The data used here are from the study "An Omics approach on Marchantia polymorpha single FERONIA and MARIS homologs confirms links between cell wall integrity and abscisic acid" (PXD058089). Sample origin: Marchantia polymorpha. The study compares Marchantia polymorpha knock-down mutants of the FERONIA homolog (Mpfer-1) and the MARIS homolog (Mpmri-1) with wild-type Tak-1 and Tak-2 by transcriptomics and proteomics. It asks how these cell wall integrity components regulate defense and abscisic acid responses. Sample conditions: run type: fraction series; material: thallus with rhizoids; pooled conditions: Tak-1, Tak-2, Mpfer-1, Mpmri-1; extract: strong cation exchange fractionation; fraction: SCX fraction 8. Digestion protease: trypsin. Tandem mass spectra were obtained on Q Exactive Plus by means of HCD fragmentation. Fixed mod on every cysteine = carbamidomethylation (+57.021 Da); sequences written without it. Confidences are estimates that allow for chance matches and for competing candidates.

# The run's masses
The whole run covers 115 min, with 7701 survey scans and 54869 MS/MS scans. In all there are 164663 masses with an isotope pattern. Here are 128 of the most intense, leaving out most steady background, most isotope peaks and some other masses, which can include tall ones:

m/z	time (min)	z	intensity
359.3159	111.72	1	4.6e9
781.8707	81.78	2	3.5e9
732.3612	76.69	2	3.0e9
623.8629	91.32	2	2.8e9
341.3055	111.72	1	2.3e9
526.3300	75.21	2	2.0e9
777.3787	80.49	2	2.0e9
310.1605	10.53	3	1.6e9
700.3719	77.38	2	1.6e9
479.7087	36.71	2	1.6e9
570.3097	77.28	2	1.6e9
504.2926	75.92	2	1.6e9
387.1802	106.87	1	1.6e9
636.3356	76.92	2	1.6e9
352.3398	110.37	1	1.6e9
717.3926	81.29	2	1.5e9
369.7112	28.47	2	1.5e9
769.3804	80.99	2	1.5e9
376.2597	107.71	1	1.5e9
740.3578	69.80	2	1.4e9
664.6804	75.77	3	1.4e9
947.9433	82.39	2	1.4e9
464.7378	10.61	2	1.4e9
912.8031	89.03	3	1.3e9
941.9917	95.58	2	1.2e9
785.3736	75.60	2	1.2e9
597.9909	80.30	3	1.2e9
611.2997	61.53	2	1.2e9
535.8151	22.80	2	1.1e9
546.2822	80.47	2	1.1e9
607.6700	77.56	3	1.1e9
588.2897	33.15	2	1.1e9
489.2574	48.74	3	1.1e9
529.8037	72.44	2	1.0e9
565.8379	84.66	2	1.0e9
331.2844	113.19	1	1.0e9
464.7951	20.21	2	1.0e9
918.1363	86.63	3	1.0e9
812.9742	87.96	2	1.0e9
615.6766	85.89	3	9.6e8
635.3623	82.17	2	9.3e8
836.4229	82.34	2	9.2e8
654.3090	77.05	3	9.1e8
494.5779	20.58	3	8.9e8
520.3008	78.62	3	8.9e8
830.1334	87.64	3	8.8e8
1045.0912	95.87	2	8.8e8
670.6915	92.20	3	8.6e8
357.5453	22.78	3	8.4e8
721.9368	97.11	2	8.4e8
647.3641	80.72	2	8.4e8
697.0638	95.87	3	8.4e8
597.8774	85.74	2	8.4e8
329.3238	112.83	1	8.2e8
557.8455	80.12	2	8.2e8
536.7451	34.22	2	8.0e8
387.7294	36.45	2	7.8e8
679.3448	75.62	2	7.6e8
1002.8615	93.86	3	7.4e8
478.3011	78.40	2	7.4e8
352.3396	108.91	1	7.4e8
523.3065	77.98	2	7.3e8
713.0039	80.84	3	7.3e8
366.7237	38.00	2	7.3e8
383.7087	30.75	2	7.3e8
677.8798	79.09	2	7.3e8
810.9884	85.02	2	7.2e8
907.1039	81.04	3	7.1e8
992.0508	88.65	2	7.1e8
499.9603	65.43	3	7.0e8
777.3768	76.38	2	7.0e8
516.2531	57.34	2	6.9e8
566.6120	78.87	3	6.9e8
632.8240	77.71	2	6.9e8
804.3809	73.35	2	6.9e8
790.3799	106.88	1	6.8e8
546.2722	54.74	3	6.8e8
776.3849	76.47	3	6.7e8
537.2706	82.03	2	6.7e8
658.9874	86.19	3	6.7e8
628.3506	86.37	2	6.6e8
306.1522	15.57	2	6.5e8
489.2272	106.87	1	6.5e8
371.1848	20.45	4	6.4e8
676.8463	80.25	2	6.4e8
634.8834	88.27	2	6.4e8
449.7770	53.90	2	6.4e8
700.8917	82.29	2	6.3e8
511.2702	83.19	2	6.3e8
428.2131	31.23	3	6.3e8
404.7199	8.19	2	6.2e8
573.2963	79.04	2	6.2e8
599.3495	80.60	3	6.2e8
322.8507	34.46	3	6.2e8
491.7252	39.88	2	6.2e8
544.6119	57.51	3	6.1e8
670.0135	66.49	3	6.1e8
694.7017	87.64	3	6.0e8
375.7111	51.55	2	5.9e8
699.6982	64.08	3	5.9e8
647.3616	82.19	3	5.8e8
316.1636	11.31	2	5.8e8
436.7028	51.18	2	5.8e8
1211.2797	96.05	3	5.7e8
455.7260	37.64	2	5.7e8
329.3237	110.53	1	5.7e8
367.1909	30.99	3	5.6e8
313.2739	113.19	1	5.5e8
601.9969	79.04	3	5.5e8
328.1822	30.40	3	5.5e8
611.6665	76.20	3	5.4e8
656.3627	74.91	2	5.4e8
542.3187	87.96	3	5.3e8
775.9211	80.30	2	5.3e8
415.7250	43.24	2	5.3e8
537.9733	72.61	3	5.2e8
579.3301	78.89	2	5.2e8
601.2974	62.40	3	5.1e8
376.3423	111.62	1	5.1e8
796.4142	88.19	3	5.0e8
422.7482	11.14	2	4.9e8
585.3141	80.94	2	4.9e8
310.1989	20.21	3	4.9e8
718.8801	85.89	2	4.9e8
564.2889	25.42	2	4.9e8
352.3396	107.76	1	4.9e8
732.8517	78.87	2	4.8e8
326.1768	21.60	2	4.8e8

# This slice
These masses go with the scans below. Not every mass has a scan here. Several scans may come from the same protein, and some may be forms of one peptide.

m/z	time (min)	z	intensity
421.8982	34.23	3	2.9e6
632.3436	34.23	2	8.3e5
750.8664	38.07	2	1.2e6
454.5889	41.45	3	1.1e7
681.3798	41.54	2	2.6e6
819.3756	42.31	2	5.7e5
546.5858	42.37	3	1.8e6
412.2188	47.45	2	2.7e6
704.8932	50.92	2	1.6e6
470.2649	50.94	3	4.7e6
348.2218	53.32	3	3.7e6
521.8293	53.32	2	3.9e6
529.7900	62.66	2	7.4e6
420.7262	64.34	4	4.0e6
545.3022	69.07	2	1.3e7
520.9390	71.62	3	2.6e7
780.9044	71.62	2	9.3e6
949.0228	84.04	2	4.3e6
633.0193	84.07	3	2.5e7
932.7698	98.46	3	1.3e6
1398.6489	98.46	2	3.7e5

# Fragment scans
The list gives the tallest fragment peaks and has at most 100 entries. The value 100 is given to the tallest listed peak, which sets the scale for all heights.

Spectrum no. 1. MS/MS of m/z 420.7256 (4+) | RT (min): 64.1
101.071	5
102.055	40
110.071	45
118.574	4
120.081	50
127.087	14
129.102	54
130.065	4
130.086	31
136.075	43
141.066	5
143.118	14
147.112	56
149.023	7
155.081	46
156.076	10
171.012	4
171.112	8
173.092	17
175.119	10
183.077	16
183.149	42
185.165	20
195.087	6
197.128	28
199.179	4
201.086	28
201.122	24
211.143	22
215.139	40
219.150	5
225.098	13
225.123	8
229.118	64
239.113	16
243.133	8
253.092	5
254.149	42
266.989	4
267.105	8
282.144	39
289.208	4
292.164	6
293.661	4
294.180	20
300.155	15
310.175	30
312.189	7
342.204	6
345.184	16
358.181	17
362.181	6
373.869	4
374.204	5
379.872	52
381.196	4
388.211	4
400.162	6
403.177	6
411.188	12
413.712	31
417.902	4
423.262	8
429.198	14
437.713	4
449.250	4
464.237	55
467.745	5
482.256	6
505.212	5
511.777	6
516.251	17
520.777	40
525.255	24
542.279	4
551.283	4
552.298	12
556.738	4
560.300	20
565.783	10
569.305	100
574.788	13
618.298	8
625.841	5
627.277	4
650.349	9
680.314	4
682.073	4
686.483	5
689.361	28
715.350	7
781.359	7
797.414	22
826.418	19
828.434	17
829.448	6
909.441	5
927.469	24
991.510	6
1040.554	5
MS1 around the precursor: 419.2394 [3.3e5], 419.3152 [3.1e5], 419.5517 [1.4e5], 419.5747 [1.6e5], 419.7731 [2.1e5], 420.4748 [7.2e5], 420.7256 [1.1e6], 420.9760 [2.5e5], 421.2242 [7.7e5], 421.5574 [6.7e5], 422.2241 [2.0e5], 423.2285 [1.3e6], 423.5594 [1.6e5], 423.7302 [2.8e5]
Proposed peptide: EAVELPLTHHELYK isolated at M+1 (high, 90%)
Source protein: 26S proteasome regulatory subunit 6B homolog (AXG93_3310s1180, A0A176W110)
Annotation: 102.055 is a_1, 110.071 is imm. H, 129.102 is y_1-H2O, 130.086 is y_1-NH3, 136.075 is imm. Y, 143.118 is internal AV-CO, 147.112 is y_1, 171.112 is internal AV, 173.092 is a_2, 183.077 is b_2-H2O, 183.149 is internal LP-CO, 197.128 is internal LT-H2O, 201.086 is b_2, 201.122 is internal VE-CO, 211.143 is internal LP, 215.139 is internal LT, 225.123 is internal EL-H2O, 229.118 is internal VE, 239.113 is internal TH, 243.133 is internal EL, 282.144 is b_3-H2O, 292.164 is y_2-H2O, 294.180 is internal PLT-H2O, 300.155 is b_3, 310.175 is y_2, 312.189 is internal PLT, 342.204 is internal VEL, 345.184 is y_5++, 379.872 is y_9+++, 388.211 is y_13++++, 411.188 is b_4-H2O, 413.712 is y_6++, 423.262 is y_3, 429.198 is b_4, 449.250 is internal PLTH, 464.237 is y_7++, 505.212 is internal THHE, 511.777 is y_8-H2O++, 520.777 is y_8++, 542.279 is b_5, 552.298 is y_4, 560.300 is y_9-H2O++, 569.305 is y_9++, 625.841 is y_10++, 689.361 is y_5, 715.350 is internal PLTHHE, 826.418 is y_6, 927.469 is y_7, 1040.554 is y_8

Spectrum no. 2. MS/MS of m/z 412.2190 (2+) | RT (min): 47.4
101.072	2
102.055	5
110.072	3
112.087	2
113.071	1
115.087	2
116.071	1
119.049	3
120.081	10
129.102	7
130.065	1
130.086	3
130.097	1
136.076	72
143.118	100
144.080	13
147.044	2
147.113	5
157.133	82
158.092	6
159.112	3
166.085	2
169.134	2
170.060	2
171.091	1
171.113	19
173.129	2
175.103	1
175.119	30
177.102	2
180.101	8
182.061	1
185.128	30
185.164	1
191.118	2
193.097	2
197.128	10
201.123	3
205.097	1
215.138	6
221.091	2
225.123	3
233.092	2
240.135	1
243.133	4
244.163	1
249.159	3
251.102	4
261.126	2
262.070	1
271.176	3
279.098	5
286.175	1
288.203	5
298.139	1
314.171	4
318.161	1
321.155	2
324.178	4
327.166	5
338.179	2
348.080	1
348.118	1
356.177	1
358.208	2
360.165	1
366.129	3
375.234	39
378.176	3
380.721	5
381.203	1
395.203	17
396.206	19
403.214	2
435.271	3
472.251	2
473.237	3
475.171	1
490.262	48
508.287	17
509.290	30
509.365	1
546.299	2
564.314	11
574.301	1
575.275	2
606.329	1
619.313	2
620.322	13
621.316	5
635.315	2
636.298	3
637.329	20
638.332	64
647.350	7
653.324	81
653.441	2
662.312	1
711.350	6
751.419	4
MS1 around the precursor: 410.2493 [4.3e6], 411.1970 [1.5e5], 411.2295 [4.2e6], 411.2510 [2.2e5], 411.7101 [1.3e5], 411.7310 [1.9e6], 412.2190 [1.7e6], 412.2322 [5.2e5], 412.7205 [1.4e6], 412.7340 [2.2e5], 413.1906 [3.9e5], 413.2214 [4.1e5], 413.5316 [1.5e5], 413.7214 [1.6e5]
Proposed peptide: GLYDSIR (very high, 99%)
Source protein: CRAL-TRIO domain-containing protein (AXG93_1333s1020, A0A176WP44)
Annotation: 112.087 is imm. R-NH3, 136.076 is imm. Y, 143.118 is a_2, 158.092 is y_1-NH3, 171.113 is b_2, 173.129 is internal SI-CO, 175.119 is y_1, 201.123 is internal SI, 251.102 is internal YD-CO, 271.176 is y_2-NH3, 279.098 is internal YD, 288.203 is y_2, 318.161 is y_5-H2O++, 327.166 is y_5++, 348.118 is internal YDS-H2O, 358.208 is y_3-NH3, 366.129 is internal YDS, 375.234 is y_3, 403.214 is precursor-H2O++, 472.251 is y_4-H2O, 473.237 is y_4-NH3, 490.262 is y_4, 635.315 is y_5-H2O, 636.298 is y_5-NH3, 653.324 is y_5

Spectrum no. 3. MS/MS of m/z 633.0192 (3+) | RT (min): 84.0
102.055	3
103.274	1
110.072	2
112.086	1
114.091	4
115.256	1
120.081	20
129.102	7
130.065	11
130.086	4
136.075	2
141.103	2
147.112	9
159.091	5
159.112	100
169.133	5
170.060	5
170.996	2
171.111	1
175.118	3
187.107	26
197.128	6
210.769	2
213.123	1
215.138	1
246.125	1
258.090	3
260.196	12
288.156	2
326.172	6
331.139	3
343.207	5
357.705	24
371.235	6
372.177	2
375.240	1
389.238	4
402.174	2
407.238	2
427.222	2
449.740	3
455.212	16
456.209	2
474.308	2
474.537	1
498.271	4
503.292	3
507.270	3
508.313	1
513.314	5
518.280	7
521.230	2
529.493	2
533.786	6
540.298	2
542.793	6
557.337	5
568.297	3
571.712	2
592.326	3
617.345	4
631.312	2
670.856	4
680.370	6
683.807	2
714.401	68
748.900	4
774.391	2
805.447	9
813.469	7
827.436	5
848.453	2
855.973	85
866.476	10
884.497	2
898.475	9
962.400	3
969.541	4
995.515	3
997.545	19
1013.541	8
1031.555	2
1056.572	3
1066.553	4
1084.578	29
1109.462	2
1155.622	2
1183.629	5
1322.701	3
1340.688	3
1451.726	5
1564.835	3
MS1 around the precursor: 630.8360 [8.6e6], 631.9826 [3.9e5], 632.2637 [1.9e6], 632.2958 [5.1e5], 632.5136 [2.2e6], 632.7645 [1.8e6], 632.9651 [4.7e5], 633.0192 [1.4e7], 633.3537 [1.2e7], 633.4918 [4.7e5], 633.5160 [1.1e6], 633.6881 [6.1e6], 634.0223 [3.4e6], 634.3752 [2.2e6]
Proposed peptide: SVTLRPPDFAVPVEELK (very high, 99%)
Source protein: Aminotransferase class I/classII large domain-containing protein (AXG93_3253s1180, A0A176WRZ8)
Annotation: 102.055 is imm. E, 112.086 is imm. R-NH3, 120.081 is imm. F, 129.102 is y_1-H2O, 130.086 is y_1-NH3, 147.112 is y_1, 159.112 is a_2, 169.133 is internal VP-CO, 171.111 is internal AV, 187.107 is b_2, 197.128 is internal VP, 215.138 is internal TL, 260.196 is y_2, 288.156 is b_3, 326.172 is internal PVE, 357.705 is y_6++, 372.177 is internal EEL, 389.238 is y_3, 407.238 is y_7++, 455.212 is internal PVEE, 498.271 is b_9-H2O++, 507.270 is b_9++, 518.280 is y_4, 533.786 is b_10-H2O++, 542.793 is b_10++, 557.337 is b_5, 568.297 is internal PVEEL, 592.326 is b_11++, 617.345 is y_5, 670.856 is y_12++, 714.401 is y_6, 748.900 is y_13++, 805.447 is y_14++, 813.469 is y_7, 848.453 is b_8-H2O, 855.973 is y_15++, 866.476 is b_8, 884.497 is y_8, 995.515 is b_9-H2O, 1013.541 is b_9, 1066.553 is b_10-H2O, 1084.578 is b_10, 1183.629 is b_11, 1322.701 is y_12-H2O, 1340.688 is y_12

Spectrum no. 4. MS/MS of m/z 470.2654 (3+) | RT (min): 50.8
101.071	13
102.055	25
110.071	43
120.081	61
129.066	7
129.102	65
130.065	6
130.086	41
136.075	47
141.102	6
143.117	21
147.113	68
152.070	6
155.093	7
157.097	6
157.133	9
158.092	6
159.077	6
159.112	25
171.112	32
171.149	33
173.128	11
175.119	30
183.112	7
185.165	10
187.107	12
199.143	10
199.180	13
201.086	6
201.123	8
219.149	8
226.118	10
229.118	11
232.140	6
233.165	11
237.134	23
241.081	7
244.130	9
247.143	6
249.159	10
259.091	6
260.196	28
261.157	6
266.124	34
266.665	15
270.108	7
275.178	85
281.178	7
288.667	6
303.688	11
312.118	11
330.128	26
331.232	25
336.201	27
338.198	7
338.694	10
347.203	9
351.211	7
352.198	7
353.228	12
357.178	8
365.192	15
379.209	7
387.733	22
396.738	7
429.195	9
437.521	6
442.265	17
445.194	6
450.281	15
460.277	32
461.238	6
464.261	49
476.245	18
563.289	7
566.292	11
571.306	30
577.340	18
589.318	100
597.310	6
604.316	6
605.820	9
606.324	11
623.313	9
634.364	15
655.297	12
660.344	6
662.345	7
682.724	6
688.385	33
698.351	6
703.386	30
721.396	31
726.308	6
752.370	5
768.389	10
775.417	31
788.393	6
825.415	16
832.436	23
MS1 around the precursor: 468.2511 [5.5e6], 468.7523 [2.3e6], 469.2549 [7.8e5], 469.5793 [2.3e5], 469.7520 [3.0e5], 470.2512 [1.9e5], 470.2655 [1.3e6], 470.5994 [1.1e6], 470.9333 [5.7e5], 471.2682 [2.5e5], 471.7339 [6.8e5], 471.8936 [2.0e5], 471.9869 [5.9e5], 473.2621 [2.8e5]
Proposed peptide: VVHQIGSVEEAIK (very high, 99%)
Source protein: Nitronate monooxygenase domain-containing protein (AXG93_1130s1050, A0A176VHL1)
Annotation: 101.071 is imm. Q, 102.055 is imm. E, 110.071 is imm. H, 129.102 is y_1-H2O, 130.086 is y_1-NH3, 143.117 is internal IG-CO, 147.113 is y_1, 159.112 is internal SV-CO, 171.112 is internal IG, 171.149 is a_2, 187.107 is internal SV, 199.143 is b_2, 201.086 is internal EA, 201.123 is internal VE-CO, 226.118 is internal GSV-H2O, 229.118 is internal VE, 237.134 is internal VH, 241.081 is internal EE-H2O, 244.130 is internal GSV, 259.091 is internal EE, 260.196 is y_2, 266.124 is internal HQ, 312.118 is internal EEA-H2O, 330.128 is internal EEA, 331.232 is y_3, 336.201 is b_3, 352.198 is b_7-H2O++, 365.192 is internal VHQ, 379.209 is y_7-H2O++, 429.195 is internal VEEA, 442.265 is y_4-H2O, 445.194 is internal SVEE, 460.277 is y_4, 464.261 is b_4, 566.292 is b_11-H2O++, 571.306 is y_5-H2O, 577.340 is b_5, 589.318 is y_5, 597.310 is y_11-NH3++, 605.820 is y_11++, 606.324 is y_11++ M+1, 634.364 is b_6, 688.385 is y_6, 703.386 is b_7-H2O, 721.396 is b_7, 775.417 is y_7, 832.436 is y_8

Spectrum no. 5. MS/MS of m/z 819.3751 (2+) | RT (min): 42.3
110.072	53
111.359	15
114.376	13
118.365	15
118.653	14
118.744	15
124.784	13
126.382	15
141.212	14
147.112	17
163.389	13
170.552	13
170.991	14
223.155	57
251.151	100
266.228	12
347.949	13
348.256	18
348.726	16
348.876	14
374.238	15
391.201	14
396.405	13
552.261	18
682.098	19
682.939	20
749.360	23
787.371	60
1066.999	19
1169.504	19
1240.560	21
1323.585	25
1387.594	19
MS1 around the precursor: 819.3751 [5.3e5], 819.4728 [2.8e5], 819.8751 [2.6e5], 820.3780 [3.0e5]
Proposed peptide: HLM(+15.99)ATFGDGCSAQVK (high, 90%)
Source protein: Phosphoglycerate mutase-like protein (Mp_7g10690, A0AAF6BY64)
Annotation: 110.072 is imm. H, 147.112 is y_1, 223.155 is a_2, 251.151 is b_2, 374.238 is y_3, 552.261 is b_5-H2O, 749.360 is y_7, 787.371 is precursor-CH4SO++, 1240.560 is y_12, 1387.594 is y_13

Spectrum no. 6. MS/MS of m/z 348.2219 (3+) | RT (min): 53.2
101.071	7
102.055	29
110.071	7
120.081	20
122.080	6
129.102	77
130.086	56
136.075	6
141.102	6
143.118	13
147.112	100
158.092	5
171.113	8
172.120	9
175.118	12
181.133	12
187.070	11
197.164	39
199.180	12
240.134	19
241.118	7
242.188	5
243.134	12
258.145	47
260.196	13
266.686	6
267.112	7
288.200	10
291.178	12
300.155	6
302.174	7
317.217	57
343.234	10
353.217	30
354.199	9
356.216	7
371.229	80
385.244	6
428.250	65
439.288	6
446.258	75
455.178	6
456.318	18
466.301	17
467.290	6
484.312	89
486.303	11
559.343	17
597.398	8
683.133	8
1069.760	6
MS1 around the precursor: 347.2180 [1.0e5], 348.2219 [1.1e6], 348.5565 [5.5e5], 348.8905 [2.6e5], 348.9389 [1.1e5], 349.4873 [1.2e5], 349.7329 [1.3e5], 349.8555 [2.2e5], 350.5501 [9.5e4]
Proposed peptide: KEILIEGLK (very high, 99%)
Source protein: Aminotransferase class I/classII large domain-containing protein (AXG93_3253s1180, A0A176WRZ8)
Annotation: 102.055 is imm. E, 129.102 is y_1-H2O, 130.086 is y_1-NH3, 143.118 is internal GL-CO, 147.112 is y_1, 171.113 is internal GL, 187.070 is internal EG, 240.134 is b_2-H2O, 241.118 is b_2-NH3, 242.188 is y_2-H2O, 243.134 is internal EI, 258.145 is b_2, 260.196 is y_2, 300.155 is internal IEG, 317.217 is y_3, 343.234 is a_3, 353.217 is b_3-H2O, 354.199 is b_3-NH3, 356.216 is internal EIL, 371.229 is b_3, 428.250 is y_4-H2O, 446.258 is y_4, 456.318 is a_4, 466.301 is b_4-H2O, 467.290 is b_4-NH3, 484.312 is b_4, 559.343 is y_5, 597.398 is b_5

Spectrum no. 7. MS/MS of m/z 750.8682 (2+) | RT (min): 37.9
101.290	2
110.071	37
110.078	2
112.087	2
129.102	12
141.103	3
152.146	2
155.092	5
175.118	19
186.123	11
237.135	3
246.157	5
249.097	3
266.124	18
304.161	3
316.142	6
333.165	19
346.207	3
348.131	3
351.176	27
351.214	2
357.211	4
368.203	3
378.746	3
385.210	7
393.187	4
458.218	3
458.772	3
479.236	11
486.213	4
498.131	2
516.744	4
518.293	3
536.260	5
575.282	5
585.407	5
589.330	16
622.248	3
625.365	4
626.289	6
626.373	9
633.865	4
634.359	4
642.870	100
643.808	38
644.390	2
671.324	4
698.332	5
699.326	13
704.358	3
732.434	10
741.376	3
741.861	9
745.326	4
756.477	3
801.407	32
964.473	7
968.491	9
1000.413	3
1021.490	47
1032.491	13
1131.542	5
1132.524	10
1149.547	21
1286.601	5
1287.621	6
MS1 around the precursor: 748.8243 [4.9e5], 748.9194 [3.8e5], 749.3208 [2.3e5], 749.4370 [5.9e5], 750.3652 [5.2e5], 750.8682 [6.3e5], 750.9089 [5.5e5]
Proposed peptide: NVHQGYPDATLER isolated at M+1 (very high, 99%)
Source protein: CRAL-TRIO domain-containing protein (AXG93_1333s1020, A0A176WP44)
Annotation: 110.071 is imm. H, 112.087 is imm. R-NH3, 175.118 is y_1, 186.123 is a_2, 237.135 is internal VH, 266.124 is internal HQ, 304.161 is y_2, 333.165 is b_3-H2O, 351.176 is b_3, 479.236 is b_4, 518.293 is y_4, 536.260 is b_5, 575.282 is y_10++, 589.330 is y_5, 643.808 is y_11++, 671.324 is a_6, 699.326 is b_6, 704.358 is y_6, 741.861 is precursor-NH3++, 801.407 is y_7, 964.473 is y_8, 1021.490 is y_9, 1131.542 is y_10-H2O, 1132.524 is y_10-NH3, 1149.547 is y_10, 1286.601 is y_11

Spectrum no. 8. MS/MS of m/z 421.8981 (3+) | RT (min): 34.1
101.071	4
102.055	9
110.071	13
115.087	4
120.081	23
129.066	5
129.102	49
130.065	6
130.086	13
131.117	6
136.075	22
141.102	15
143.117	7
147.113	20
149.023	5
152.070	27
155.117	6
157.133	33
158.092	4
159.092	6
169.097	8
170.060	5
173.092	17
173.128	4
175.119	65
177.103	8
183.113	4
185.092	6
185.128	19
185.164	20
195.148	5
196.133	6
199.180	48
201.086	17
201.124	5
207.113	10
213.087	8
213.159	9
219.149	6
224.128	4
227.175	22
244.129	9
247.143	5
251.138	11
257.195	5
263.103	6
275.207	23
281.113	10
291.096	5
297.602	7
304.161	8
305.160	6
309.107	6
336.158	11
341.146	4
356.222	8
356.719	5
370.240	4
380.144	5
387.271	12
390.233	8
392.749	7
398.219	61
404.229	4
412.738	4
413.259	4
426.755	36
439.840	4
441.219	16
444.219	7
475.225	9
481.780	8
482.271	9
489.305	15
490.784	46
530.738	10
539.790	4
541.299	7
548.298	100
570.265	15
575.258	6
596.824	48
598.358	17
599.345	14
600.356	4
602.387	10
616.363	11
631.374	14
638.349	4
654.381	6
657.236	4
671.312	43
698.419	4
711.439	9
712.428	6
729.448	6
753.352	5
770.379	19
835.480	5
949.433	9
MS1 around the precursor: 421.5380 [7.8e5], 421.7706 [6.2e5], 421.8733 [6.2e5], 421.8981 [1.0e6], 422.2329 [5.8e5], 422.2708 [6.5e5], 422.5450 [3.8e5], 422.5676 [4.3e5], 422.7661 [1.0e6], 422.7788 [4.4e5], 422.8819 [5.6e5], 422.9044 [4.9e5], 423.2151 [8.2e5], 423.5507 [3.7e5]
Proposed peptide: APDQPRPDIVR (very high, 99%)
Source protein: Nitronate monooxygenase domain-containing protein (AXG93_1130s1050, A0A176VHL1)
Annotation: 101.071 is imm. Q, 141.102 is a_2, 158.092 is y_1-NH3, 169.097 is b_2, 175.119 is y_1, 341.146 is internal PDQ, 387.271 is y_3, 398.219 is y_10+++, 426.755 is y_7++, 481.780 is y_8-H2O++, 482.271 is y_8-NH3++, 490.784 is y_8++, 539.790 is y_9-NH3++, 548.298 is y_9++, 596.824 is y_10++, 599.345 is y_5, 835.480 is y_7-NH3

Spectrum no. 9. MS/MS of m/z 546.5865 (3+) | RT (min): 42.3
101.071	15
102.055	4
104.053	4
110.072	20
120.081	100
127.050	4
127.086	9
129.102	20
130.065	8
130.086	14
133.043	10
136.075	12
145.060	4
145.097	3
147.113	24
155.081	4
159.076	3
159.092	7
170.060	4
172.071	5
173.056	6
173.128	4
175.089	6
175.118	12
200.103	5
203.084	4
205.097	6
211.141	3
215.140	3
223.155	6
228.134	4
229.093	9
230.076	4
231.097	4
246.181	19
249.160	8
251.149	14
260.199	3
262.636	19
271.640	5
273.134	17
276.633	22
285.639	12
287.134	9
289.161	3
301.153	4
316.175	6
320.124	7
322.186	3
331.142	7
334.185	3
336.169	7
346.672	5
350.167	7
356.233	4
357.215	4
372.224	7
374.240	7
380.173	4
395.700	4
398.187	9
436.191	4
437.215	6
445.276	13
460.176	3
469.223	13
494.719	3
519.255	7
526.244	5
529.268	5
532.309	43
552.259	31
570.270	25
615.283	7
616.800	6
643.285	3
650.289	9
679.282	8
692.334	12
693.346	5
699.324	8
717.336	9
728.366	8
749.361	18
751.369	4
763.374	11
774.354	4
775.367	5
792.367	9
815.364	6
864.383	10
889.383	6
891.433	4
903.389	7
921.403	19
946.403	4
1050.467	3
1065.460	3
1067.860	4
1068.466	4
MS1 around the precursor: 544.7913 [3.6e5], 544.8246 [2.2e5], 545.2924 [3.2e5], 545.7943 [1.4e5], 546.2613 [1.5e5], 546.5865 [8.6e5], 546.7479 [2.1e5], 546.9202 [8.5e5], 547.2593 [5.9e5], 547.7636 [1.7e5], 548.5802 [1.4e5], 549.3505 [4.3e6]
Same neutral mass as scan 5, at another charge and at about the same time. Recurring here: that scan's b_2, y_1, y_3 and y_7.
Proposed peptide: HLM(+15.99)ATFGDGCSAQVK (very high, 99%)
Source protein: Phosphoglycerate mutase-like protein (Mp_7g10690, A0AAF6BY64)
Annotation: 101.071 is imm. Q, 104.053 is imm. M, 110.072 is imm. H, 120.081 is imm. F, 129.102 is y_1-H2O, 130.086 is y_1-NH3, 133.043 is imm. C(cam), 145.060 is internal GD-CO, 147.113 is y_1, 159.076 is internal SA, 173.056 is internal GD, 200.103 is internal AQ, 205.097 is internal FG, 223.155 is a_2, 228.134 is internal QV, 230.076 is internal GDG, 246.181 is y_2, 251.149 is b_2, 276.633 is b_5-H2O++, 285.639 is b_5++, 287.134 is internal SAQ, 320.124 is internal M(+15.99)AT, 334.185 is b_3-CH4SO, 346.672 is y_6++, 350.167 is b_6-H2O++, 357.215 is y_3-NH3, 374.240 is y_3, 380.173 is b_3-H2O, 398.187 is b_3, 436.191 is b_8-H2O++, 445.276 is y_4, 469.223 is b_4, 532.309 is y_5, 552.259 is b_5-H2O, 570.270 is b_5, 692.334 is y_6, 699.324 is b_6-H2O, 717.336 is b_6, 749.361 is y_7, 774.354 is b_7, 864.383 is y_8, 889.383 is b_8, 903.389 is y_9-H2O, 921.403 is y_9, 946.403 is b_9, 1050.467 is y_10-H2O, 1068.466 is y_10

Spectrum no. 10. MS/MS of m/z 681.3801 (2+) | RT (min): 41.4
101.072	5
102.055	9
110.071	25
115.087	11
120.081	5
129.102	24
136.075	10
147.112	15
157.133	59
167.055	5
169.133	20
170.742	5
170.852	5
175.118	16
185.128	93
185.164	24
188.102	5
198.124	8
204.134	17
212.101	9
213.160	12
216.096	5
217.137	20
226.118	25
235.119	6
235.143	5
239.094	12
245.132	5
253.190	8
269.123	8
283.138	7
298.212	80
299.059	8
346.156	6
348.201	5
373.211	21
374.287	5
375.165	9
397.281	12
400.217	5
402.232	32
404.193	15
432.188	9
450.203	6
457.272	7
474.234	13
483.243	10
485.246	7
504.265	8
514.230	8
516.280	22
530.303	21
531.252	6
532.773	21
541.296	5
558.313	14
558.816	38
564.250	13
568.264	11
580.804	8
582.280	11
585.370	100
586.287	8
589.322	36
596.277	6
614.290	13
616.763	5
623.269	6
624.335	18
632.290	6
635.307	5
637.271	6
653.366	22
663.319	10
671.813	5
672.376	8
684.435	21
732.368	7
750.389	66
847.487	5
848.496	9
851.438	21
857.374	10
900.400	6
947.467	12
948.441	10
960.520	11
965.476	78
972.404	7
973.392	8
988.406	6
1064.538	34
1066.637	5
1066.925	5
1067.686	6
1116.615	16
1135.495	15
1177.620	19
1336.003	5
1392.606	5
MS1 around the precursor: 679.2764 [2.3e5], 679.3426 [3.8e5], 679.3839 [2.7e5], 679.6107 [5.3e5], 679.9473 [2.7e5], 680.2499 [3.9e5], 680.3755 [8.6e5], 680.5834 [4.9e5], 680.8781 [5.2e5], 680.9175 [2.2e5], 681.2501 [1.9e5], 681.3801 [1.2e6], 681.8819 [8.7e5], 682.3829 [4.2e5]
Proposed peptide: AILVNTPHNPTGK (very high, 99%)
Source protein: Aminotransferase class I/classII large domain-containing protein (AXG93_3253s1180, A0A176WRZ8)
Annotation: 110.071 is imm. H, 129.102 is y_1-H2O, 147.112 is y_1, 157.133 is a_2, 185.128 is b_2, 185.164 is internal LV-CO, 188.102 is internal NT-CO, 204.134 is y_2, 212.101 is internal NP, 213.160 is internal LV, 216.096 is internal NT, 235.119 is internal PH, 298.212 is b_3, 397.281 is b_4, 402.232 is y_4, 474.234 is y_9-H2O++, 483.243 is y_9++, 516.280 is y_5, 532.773 is y_10++, 580.804 is y_11-NH3++, 589.322 is y_11++, 672.376 is precursor-H2O++, 732.368 is y_7-H2O, 750.389 is y_7, 851.438 is y_8, 947.467 is y_9-H2O, 948.441 is y_9-NH3, 960.520 is b_9, 965.476 is y_9, 1064.538 is y_10, 1177.620 is y_11

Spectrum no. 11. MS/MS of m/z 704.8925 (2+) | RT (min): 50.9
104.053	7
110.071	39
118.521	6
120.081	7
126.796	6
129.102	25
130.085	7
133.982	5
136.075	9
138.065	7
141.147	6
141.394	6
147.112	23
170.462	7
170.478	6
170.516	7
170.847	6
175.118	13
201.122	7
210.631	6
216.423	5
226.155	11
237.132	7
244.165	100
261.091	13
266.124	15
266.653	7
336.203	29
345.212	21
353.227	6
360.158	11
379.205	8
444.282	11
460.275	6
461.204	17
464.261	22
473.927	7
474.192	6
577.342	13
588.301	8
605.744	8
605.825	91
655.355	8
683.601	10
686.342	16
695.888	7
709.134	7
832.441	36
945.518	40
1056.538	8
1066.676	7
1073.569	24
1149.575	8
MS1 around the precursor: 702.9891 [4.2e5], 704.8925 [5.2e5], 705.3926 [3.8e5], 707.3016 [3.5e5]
Same neutral mass as scan 4, at another charge and at about the same time. Recurring here: that scan's b_3, b_4, b_5, y_1, y_4, y_8 and y_11++.
Proposed peptide: VVHQIGSVEEAIK (very high, 99%)
Source protein: Nitronate monooxygenase domain-containing protein (AXG93_1130s1050, A0A176VHL1)
Annotation: 110.071 is imm. H, 129.102 is y_1-H2O, 130.085 is y_1-NH3, 147.112 is y_1, 237.132 is internal VH, 266.124 is internal HQ, 336.203 is b_3, 379.205 is y_7-H2O++, 460.275 is y_4, 464.261 is b_4, 577.342 is b_5, 605.825 is y_11++, 655.355 is y_12++, 695.888 is precursor-H2O++, 832.441 is y_8, 945.518 is y_9, 1056.538 is y_10-NH3, 1073.569 is y_10, 1149.575 is b_11

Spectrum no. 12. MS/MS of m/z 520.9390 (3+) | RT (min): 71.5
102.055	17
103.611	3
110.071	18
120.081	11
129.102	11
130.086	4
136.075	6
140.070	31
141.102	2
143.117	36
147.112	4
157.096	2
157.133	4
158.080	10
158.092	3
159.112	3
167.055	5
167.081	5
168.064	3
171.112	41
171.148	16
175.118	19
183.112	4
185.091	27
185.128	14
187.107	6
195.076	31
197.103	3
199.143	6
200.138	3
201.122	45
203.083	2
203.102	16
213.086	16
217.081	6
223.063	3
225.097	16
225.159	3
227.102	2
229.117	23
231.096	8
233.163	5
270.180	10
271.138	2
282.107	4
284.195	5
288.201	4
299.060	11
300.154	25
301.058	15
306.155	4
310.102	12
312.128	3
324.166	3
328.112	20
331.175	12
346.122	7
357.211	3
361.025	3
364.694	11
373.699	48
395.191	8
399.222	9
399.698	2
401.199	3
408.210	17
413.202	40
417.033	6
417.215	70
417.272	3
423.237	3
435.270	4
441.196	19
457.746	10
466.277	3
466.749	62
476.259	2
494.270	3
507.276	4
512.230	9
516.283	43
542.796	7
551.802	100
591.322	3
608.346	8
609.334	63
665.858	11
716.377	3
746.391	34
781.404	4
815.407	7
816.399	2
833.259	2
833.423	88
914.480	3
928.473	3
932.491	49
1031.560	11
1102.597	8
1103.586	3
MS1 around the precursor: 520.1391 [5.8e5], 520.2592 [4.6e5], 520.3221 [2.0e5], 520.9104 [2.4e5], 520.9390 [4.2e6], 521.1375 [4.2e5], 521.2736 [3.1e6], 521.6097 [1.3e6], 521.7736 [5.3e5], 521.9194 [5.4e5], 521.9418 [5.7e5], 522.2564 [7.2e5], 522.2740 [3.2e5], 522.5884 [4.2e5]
Proposed peptide: ETDIAVVSHSSFLR (very high, 99%)
Source protein: Phosphoglycerate mutase-like protein (Mp_7g10690, A0AAF6BY64)
Annotation: 102.055 is a_1, 110.071 is imm. H, 120.081 is imm. F, 143.117 is internal AV-CO, 157.133 is internal IA-CO, 158.092 is y_1-NH3, 159.112 is internal VS-CO, 171.112 is internal AV, 171.148 is internal VV-CO, 175.118 is y_1, 185.128 is internal IA, 187.107 is internal VS, 197.103 is internal SH-CO, 199.143 is internal VV, 201.122 is internal DI-CO, 203.102 is a_2, 213.086 is b_2-H2O, 217.081 is internal TD, 225.097 is internal SH, 229.117 is internal DI, 231.096 is b_2, 270.180 is internal AVV, 284.195 is internal IAV, 288.201 is y_2, 300.154 is internal DIA, 306.155 is internal VSH-H2O, 312.128 is internal SHS, 324.166 is internal VSH, 328.112 is b_3-H2O, 346.122 is b_3, 357.211 is internal AVVS, 364.694 is y_6-H2O++, 373.699 is y_6++, 399.222 is internal DIAV, 401.199 is internal TDIA, 408.210 is y_7-H2O++, 417.215 is y_7++, 423.237 is internal VVSH, 435.270 is y_3, 441.196 is b_4-H2O, 457.746 is y_8-H2O++, 466.749 is y_8++, 507.276 is y_9-H2O++, 512.230 is b_5-H2O, 516.283 is y_9++, 542.796 is y_10-H2O++, 551.802 is y_10++, 591.322 is y_5-H2O, 608.346 is y_11++, 609.334 is y_5, 665.858 is y_12++, 716.377 is y_13++, 746.391 is y_6, 815.407 is b_8, 816.399 is y_7-NH3, 833.423 is y_7, 914.480 is y_8-H2O, 932.491 is y_8, 1031.560 is y_9, 1102.597 is y_10

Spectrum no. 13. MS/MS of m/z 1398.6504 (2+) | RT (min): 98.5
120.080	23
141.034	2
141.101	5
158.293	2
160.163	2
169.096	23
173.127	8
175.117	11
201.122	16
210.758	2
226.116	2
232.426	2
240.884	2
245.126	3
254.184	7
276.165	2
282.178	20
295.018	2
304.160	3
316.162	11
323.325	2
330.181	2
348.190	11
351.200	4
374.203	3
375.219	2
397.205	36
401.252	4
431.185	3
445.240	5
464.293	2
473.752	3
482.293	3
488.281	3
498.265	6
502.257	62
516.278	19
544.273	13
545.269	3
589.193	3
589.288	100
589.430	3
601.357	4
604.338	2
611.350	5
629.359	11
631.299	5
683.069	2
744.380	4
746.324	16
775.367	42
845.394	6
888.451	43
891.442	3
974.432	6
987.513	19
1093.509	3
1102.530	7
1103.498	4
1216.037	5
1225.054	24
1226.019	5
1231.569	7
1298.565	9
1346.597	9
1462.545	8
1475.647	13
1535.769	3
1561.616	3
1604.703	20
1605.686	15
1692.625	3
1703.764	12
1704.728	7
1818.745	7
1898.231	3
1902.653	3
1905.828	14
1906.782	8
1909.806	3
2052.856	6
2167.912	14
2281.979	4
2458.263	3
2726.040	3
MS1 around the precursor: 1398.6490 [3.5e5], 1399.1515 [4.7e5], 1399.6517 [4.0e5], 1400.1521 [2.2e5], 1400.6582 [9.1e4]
Proposed peptide: SLFPAIDFSDVEEDEDVLWSPTER (very high, 99%)
Source protein: Phosphoglycerate mutase-like protein (Mp_7g10690, A0AAF6BY64)
Annotation: 120.080 is imm. F, 141.101 is internal PA-CO, 169.096 is internal PA, 173.127 is a_2, 175.117 is y_1, 201.122 is b_2, 245.126 is internal FP, 282.178 is internal PAI, 304.160 is y_2, 316.162 is internal FPA, 330.181 is b_3-H2O, 348.190 is b_3, 397.205 is internal PAID, 445.240 is b_4, 488.281 is a_5, 498.265 is b_5-H2O, 502.257 is y_4, 516.278 is b_5, 544.273 is internal PAIDF, 589.288 is y_5, 611.350 is b_6-H2O, 629.359 is b_6, 631.299 is internal PAIDFS, 744.380 is b_7, 775.367 is y_6, 888.451 is y_7, 891.442 is b_8, 987.513 is y_8, 1093.509 is b_10, 1102.530 is y_9, 1216.037 is y_21-H2O++, 1225.054 is y_21++, 1231.569 is y_10, 1298.565 is y_22++, 1346.597 is y_11, 1475.647 is y_12, 1604.703 is y_13, 1703.764 is y_14, 1905.828 is y_16, 2167.912 is y_18

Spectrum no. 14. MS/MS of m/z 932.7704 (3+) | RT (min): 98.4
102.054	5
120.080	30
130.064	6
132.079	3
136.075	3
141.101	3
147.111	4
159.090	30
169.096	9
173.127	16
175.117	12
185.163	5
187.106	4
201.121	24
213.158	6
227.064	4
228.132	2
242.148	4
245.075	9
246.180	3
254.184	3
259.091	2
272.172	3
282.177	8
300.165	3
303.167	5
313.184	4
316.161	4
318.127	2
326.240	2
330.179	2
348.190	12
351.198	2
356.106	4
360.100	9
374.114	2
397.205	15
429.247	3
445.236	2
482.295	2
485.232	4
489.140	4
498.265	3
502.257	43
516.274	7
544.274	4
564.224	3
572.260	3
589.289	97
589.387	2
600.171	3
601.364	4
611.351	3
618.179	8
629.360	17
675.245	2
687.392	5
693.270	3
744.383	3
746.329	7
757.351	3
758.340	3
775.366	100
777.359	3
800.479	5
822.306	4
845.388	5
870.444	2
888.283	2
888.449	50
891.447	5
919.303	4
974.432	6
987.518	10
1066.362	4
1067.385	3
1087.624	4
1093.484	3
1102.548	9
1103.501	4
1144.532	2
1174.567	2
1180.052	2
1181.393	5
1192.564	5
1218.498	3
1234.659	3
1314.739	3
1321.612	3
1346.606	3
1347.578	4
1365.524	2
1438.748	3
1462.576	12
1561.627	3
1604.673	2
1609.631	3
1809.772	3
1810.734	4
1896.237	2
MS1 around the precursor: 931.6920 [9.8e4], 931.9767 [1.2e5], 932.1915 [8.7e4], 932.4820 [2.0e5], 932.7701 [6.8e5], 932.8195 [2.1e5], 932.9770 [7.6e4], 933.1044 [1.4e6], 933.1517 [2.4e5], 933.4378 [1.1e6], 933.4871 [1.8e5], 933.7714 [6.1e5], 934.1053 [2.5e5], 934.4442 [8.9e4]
The same neutral mass as scan 13, at another charge and at about the same time. Shared peaks include scan 13's y_4, y_5, y_6, y_7, y_8, y_9, y_11 and y_13.
Proposed peptide: SLFPAIDFSDVEEDEDVLWSPTER (very high, 99%)
Source protein: Phosphoglycerate mutase-like protein (Mp_7g10690, A0AAF6BY64)
Annotation: 102.054 is imm. E, 120.080 is imm. F, 141.101 is internal PA-CO, 159.090 is imm. W, 169.096 is internal PA, 173.127 is a_2, 175.117 is y_1, 185.163 is internal VL-CO, 201.121 is b_2, 213.158 is internal VL, 227.064 is internal ED-H2O, 245.075 is internal ED, 259.091 is internal EE, 272.172 is internal LW-CO, 282.177 is internal PAI, 300.165 is internal LW, 316.161 is internal FPA, 330.179 is b_3-H2O, 348.190 is b_3, 356.106 is internal EED-H2O, 360.100 is internal DED, 374.114 is internal EED, 397.205 is internal PAID, 429.247 is internal LFPA, 445.236 is b_4, 485.232 is y_4-NH3, 489.140 is internal EDED, 498.265 is b_5-H2O, 502.257 is y_4, 516.274 is b_5, 544.274 is internal PAIDF, 572.260 is y_5-NH3, 589.289 is y_5, 601.364 is a_6, 611.351 is b_6-H2O, 629.360 is b_6, 744.383 is b_7, 757.351 is y_6-H2O, 758.340 is y_6-NH3, 775.366 is y_6, 870.444 is y_7-H2O, 888.449 is y_7, 891.447 is b_8, 987.518 is y_8, 1102.548 is y_9, 1174.567 is b_11-H2O, 1192.564 is b_11, 1321.612 is b_12, 1346.606 is y_11, 1604.673 is y_13, 1809.772 is b_16

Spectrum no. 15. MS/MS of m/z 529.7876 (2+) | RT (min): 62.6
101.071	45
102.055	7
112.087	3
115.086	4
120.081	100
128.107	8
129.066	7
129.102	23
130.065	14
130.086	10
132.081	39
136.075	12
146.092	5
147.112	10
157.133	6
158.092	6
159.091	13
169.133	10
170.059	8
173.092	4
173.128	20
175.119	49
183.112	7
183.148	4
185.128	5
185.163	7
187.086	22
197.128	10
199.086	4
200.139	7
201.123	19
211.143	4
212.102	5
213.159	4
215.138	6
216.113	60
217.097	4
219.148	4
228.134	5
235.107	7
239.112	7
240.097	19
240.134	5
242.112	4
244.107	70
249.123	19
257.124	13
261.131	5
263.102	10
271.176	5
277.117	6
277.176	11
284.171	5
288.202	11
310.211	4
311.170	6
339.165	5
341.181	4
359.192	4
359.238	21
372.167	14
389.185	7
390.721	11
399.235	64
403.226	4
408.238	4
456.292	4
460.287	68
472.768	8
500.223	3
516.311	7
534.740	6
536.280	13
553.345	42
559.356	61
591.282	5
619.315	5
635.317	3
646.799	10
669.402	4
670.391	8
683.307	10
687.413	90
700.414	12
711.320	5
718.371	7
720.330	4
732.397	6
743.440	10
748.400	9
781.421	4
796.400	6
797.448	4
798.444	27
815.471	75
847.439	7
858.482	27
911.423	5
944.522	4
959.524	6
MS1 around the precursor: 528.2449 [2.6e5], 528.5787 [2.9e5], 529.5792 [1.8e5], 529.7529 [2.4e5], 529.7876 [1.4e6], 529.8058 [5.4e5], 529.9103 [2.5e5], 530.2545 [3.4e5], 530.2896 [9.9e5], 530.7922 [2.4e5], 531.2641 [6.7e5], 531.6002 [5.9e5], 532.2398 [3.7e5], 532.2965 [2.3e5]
Proposed peptide: GWQQVTALR (high, 90%)
Source protein: Phosphoglycerate mutase-like protein (Mp_7g10690, A0AAF6BY64)
Annotation: 101.071 is imm. Q, 112.087 is imm. R-NH3, 157.133 is internal AL-CO, 158.092 is y_1-NH3, 159.091 is imm. W, 173.092 is internal TA, 175.119 is y_1, 185.128 is internal AL, 200.139 is internal QV-CO, 216.113 is a_2, 228.134 is internal QV, 244.107 is b_2, 257.124 is internal QQ, 271.176 is y_2-NH3, 288.202 is y_2, 359.238 is y_3, 372.167 is b_3, 399.235 is y_7-H2O++, 408.238 is y_7++, 460.287 is y_4, 500.223 is b_4, 559.356 is y_5, 669.402 is y_6-H2O, 670.391 is y_6-NH3, 683.307 is b_6-NH3, 687.413 is y_6, 798.444 is y_7-NH3, 815.471 is y_7
Another precursor seems to contribute: VTGTFPPLAR (2+), giving 201.123 is b_2, 359.192 is b_4, 456.292 is y_4, 553.345 is y_5, 700.414 is y_6, 858.482 is y_8, 959.524 is y_9

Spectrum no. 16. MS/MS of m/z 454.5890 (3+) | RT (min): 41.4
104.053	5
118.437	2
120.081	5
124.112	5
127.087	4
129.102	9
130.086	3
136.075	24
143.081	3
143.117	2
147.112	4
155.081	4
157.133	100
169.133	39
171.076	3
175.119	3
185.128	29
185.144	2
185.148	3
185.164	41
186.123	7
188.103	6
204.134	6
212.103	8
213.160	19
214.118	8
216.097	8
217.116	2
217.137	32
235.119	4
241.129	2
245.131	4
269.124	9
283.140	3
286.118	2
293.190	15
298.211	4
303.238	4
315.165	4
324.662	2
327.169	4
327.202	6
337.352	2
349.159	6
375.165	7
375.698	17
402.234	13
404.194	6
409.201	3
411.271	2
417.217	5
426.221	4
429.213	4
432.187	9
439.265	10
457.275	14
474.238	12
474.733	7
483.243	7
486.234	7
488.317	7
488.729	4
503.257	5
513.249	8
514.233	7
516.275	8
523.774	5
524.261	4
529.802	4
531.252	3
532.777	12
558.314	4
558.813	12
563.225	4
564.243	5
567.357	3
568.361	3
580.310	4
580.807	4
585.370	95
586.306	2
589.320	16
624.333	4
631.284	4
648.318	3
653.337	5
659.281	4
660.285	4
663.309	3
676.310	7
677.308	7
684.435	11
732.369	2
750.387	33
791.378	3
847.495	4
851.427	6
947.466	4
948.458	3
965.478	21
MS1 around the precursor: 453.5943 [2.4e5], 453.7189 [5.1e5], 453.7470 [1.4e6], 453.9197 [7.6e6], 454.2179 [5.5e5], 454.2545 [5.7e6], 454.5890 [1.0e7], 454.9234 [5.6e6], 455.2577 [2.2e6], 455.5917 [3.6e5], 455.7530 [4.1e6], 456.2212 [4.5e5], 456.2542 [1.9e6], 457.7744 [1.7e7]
The same neutral mass as scan 10, at another charge and at about the same time. The peaks in common include scan 10's y_4, y_5, y_7, y_8, y_9, y_9++, y_10++ and y_11++.
Proposed peptide: AILVNTPHNPTGK (very high, 99%)
Source protein: Aminotransferase class I/classII large domain-containing protein (AXG93_3253s1180, A0A176WRZ8)
Annotation: 129.102 is y_1-H2O, 130.086 is y_1-NH3, 147.112 is y_1, 157.133 is a_2, 185.128 is b_2, 186.123 is y_2-H2O, 204.134 is y_2, 298.211 is b_3, 315.165 is internal VNT, 327.169 is y_6++, 327.202 is internal LVN, 349.159 is internal PHN, 375.698 is y_7++, 402.234 is y_4, 417.217 is y_8-H2O++, 426.221 is y_8++, 474.238 is y_9-H2O++, 474.733 is y_9-NH3++, 483.243 is y_9++, 516.275 is y_5, 523.774 is y_10-H2O++, 524.261 is y_10-NH3++, 532.777 is y_10++, 580.310 is y_11-H2O++, 580.807 is y_11-NH3++, 589.320 is y_11++, 653.337 is y_6, 732.369 is y_7-H2O, 750.387 is y_7, 851.427 is y_8, 947.466 is y_9-H2O, 948.458 is y_9-NH3, 965.478 is y_9

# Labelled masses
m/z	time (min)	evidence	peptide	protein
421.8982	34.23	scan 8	APDQPRPDIVR	Nitronate monooxygenase domain-containing protein (A0A176VHL1)
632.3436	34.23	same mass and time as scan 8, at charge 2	APDQPRPDIVR	Nitronate monooxygenase domain-containing protein (A0A176VHL1)
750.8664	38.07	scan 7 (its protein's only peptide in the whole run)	NVHQGYPDATLER isolated at M+1	CRAL-TRIO domain-containing protein (A0A176WP44) (rests on one peptide)
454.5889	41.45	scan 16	AILVNTPHNPTGK	Aminotransferase class I/classII large domain-containing protein (A0A176WRZ8)
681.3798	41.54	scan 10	AILVNTPHNPTGK	Aminotransferase class I/classII large domain-containing protein (A0A176WRZ8)
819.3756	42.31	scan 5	HLM(+15.99)ATFGDGCSAQVK	Phosphoglycerate mutase-like protein (A0AAF6BY64)
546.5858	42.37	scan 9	HLM(+15.99)ATFGDGCSAQVK	Phosphoglycerate mutase-like protein (A0AAF6BY64)
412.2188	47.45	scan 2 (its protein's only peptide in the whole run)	GLYDSIR	CRAL-TRIO domain-containing protein (A0A176WP44) (rests on one peptide)
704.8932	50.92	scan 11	VVHQIGSVEEAIK	Nitronate monooxygenase domain-containing protein (A0A176VHL1)
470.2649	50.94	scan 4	VVHQIGSVEEAIK	Nitronate monooxygenase domain-containing protein (A0A176VHL1)
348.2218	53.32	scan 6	KEILIEGLK	Aminotransferase class I/classII large domain-containing protein (A0A176WRZ8)
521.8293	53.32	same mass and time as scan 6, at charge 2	KEILIEGLK	Aminotransferase class I/classII large domain-containing protein (A0A176WRZ8)
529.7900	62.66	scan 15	GWQQVTALR	Phosphoglycerate mutase-like protein (A0AAF6BY64)
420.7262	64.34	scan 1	EAVELPLTHHELYK isolated at M+1	26S proteasome regulatory subunit 6B homolog (A0A176W110)
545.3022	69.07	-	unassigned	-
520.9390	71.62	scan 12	ETDIAVVSHSSFLR	Phosphoglycerate mutase-like protein (A0AAF6BY64)
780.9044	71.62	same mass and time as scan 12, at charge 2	ETDIAVVSHSSFLR	Phosphoglycerate mutase-like protein (A0AAF6BY64)
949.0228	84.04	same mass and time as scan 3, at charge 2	SVTLRPPDFAVPVEELK	Aminotransferase class I/classII large domain-containing protein (A0A176WRZ8)
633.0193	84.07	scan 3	SVTLRPPDFAVPVEELK	Aminotransferase class I/classII large domain-containing protein (A0A176WRZ8)
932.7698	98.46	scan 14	SLFPAIDFSDVEEDEDVLWSPTER	Phosphoglycerate mutase-like protein (A0AAF6BY64)
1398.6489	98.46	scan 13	SLFPAIDFSDVEEDEDVLWSPTER	Phosphoglycerate mutase-like protein (A0AAF6BY64)

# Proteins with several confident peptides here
- Scans 2 and 7: 2 peptides of CRAL-TRIO domain-containing protein (AXG93_1333s1020, A0A176WP44). These scans cover residues 46-58 and 80-86 of its 392 residues.
- Scans 3, 6, 10 and 16: 3 peptides of Aminotransferase class I/classII large domain-containing protein (AXG93_3253s1180, A0A176WRZ8). These scans cover residues 228-244, 253-265 and 385-393 of its 482 residues.
- Scans 4, 8 and 11: 2 peptides of Nitronate monooxygenase domain-containing protein (AXG93_1130s1050, A0A176VHL1). These scans cover residues 146-156 and 217-229 of its 418 residues.
- Scans 5, 9, 12, 13, 14 and 15: 4 peptides of Phosphoglycerate mutase-like protein (Mp_7g10690, A0AAF6BY64). These scans cover residues 125-133, 226-249 and 271-299 of its 350 residues.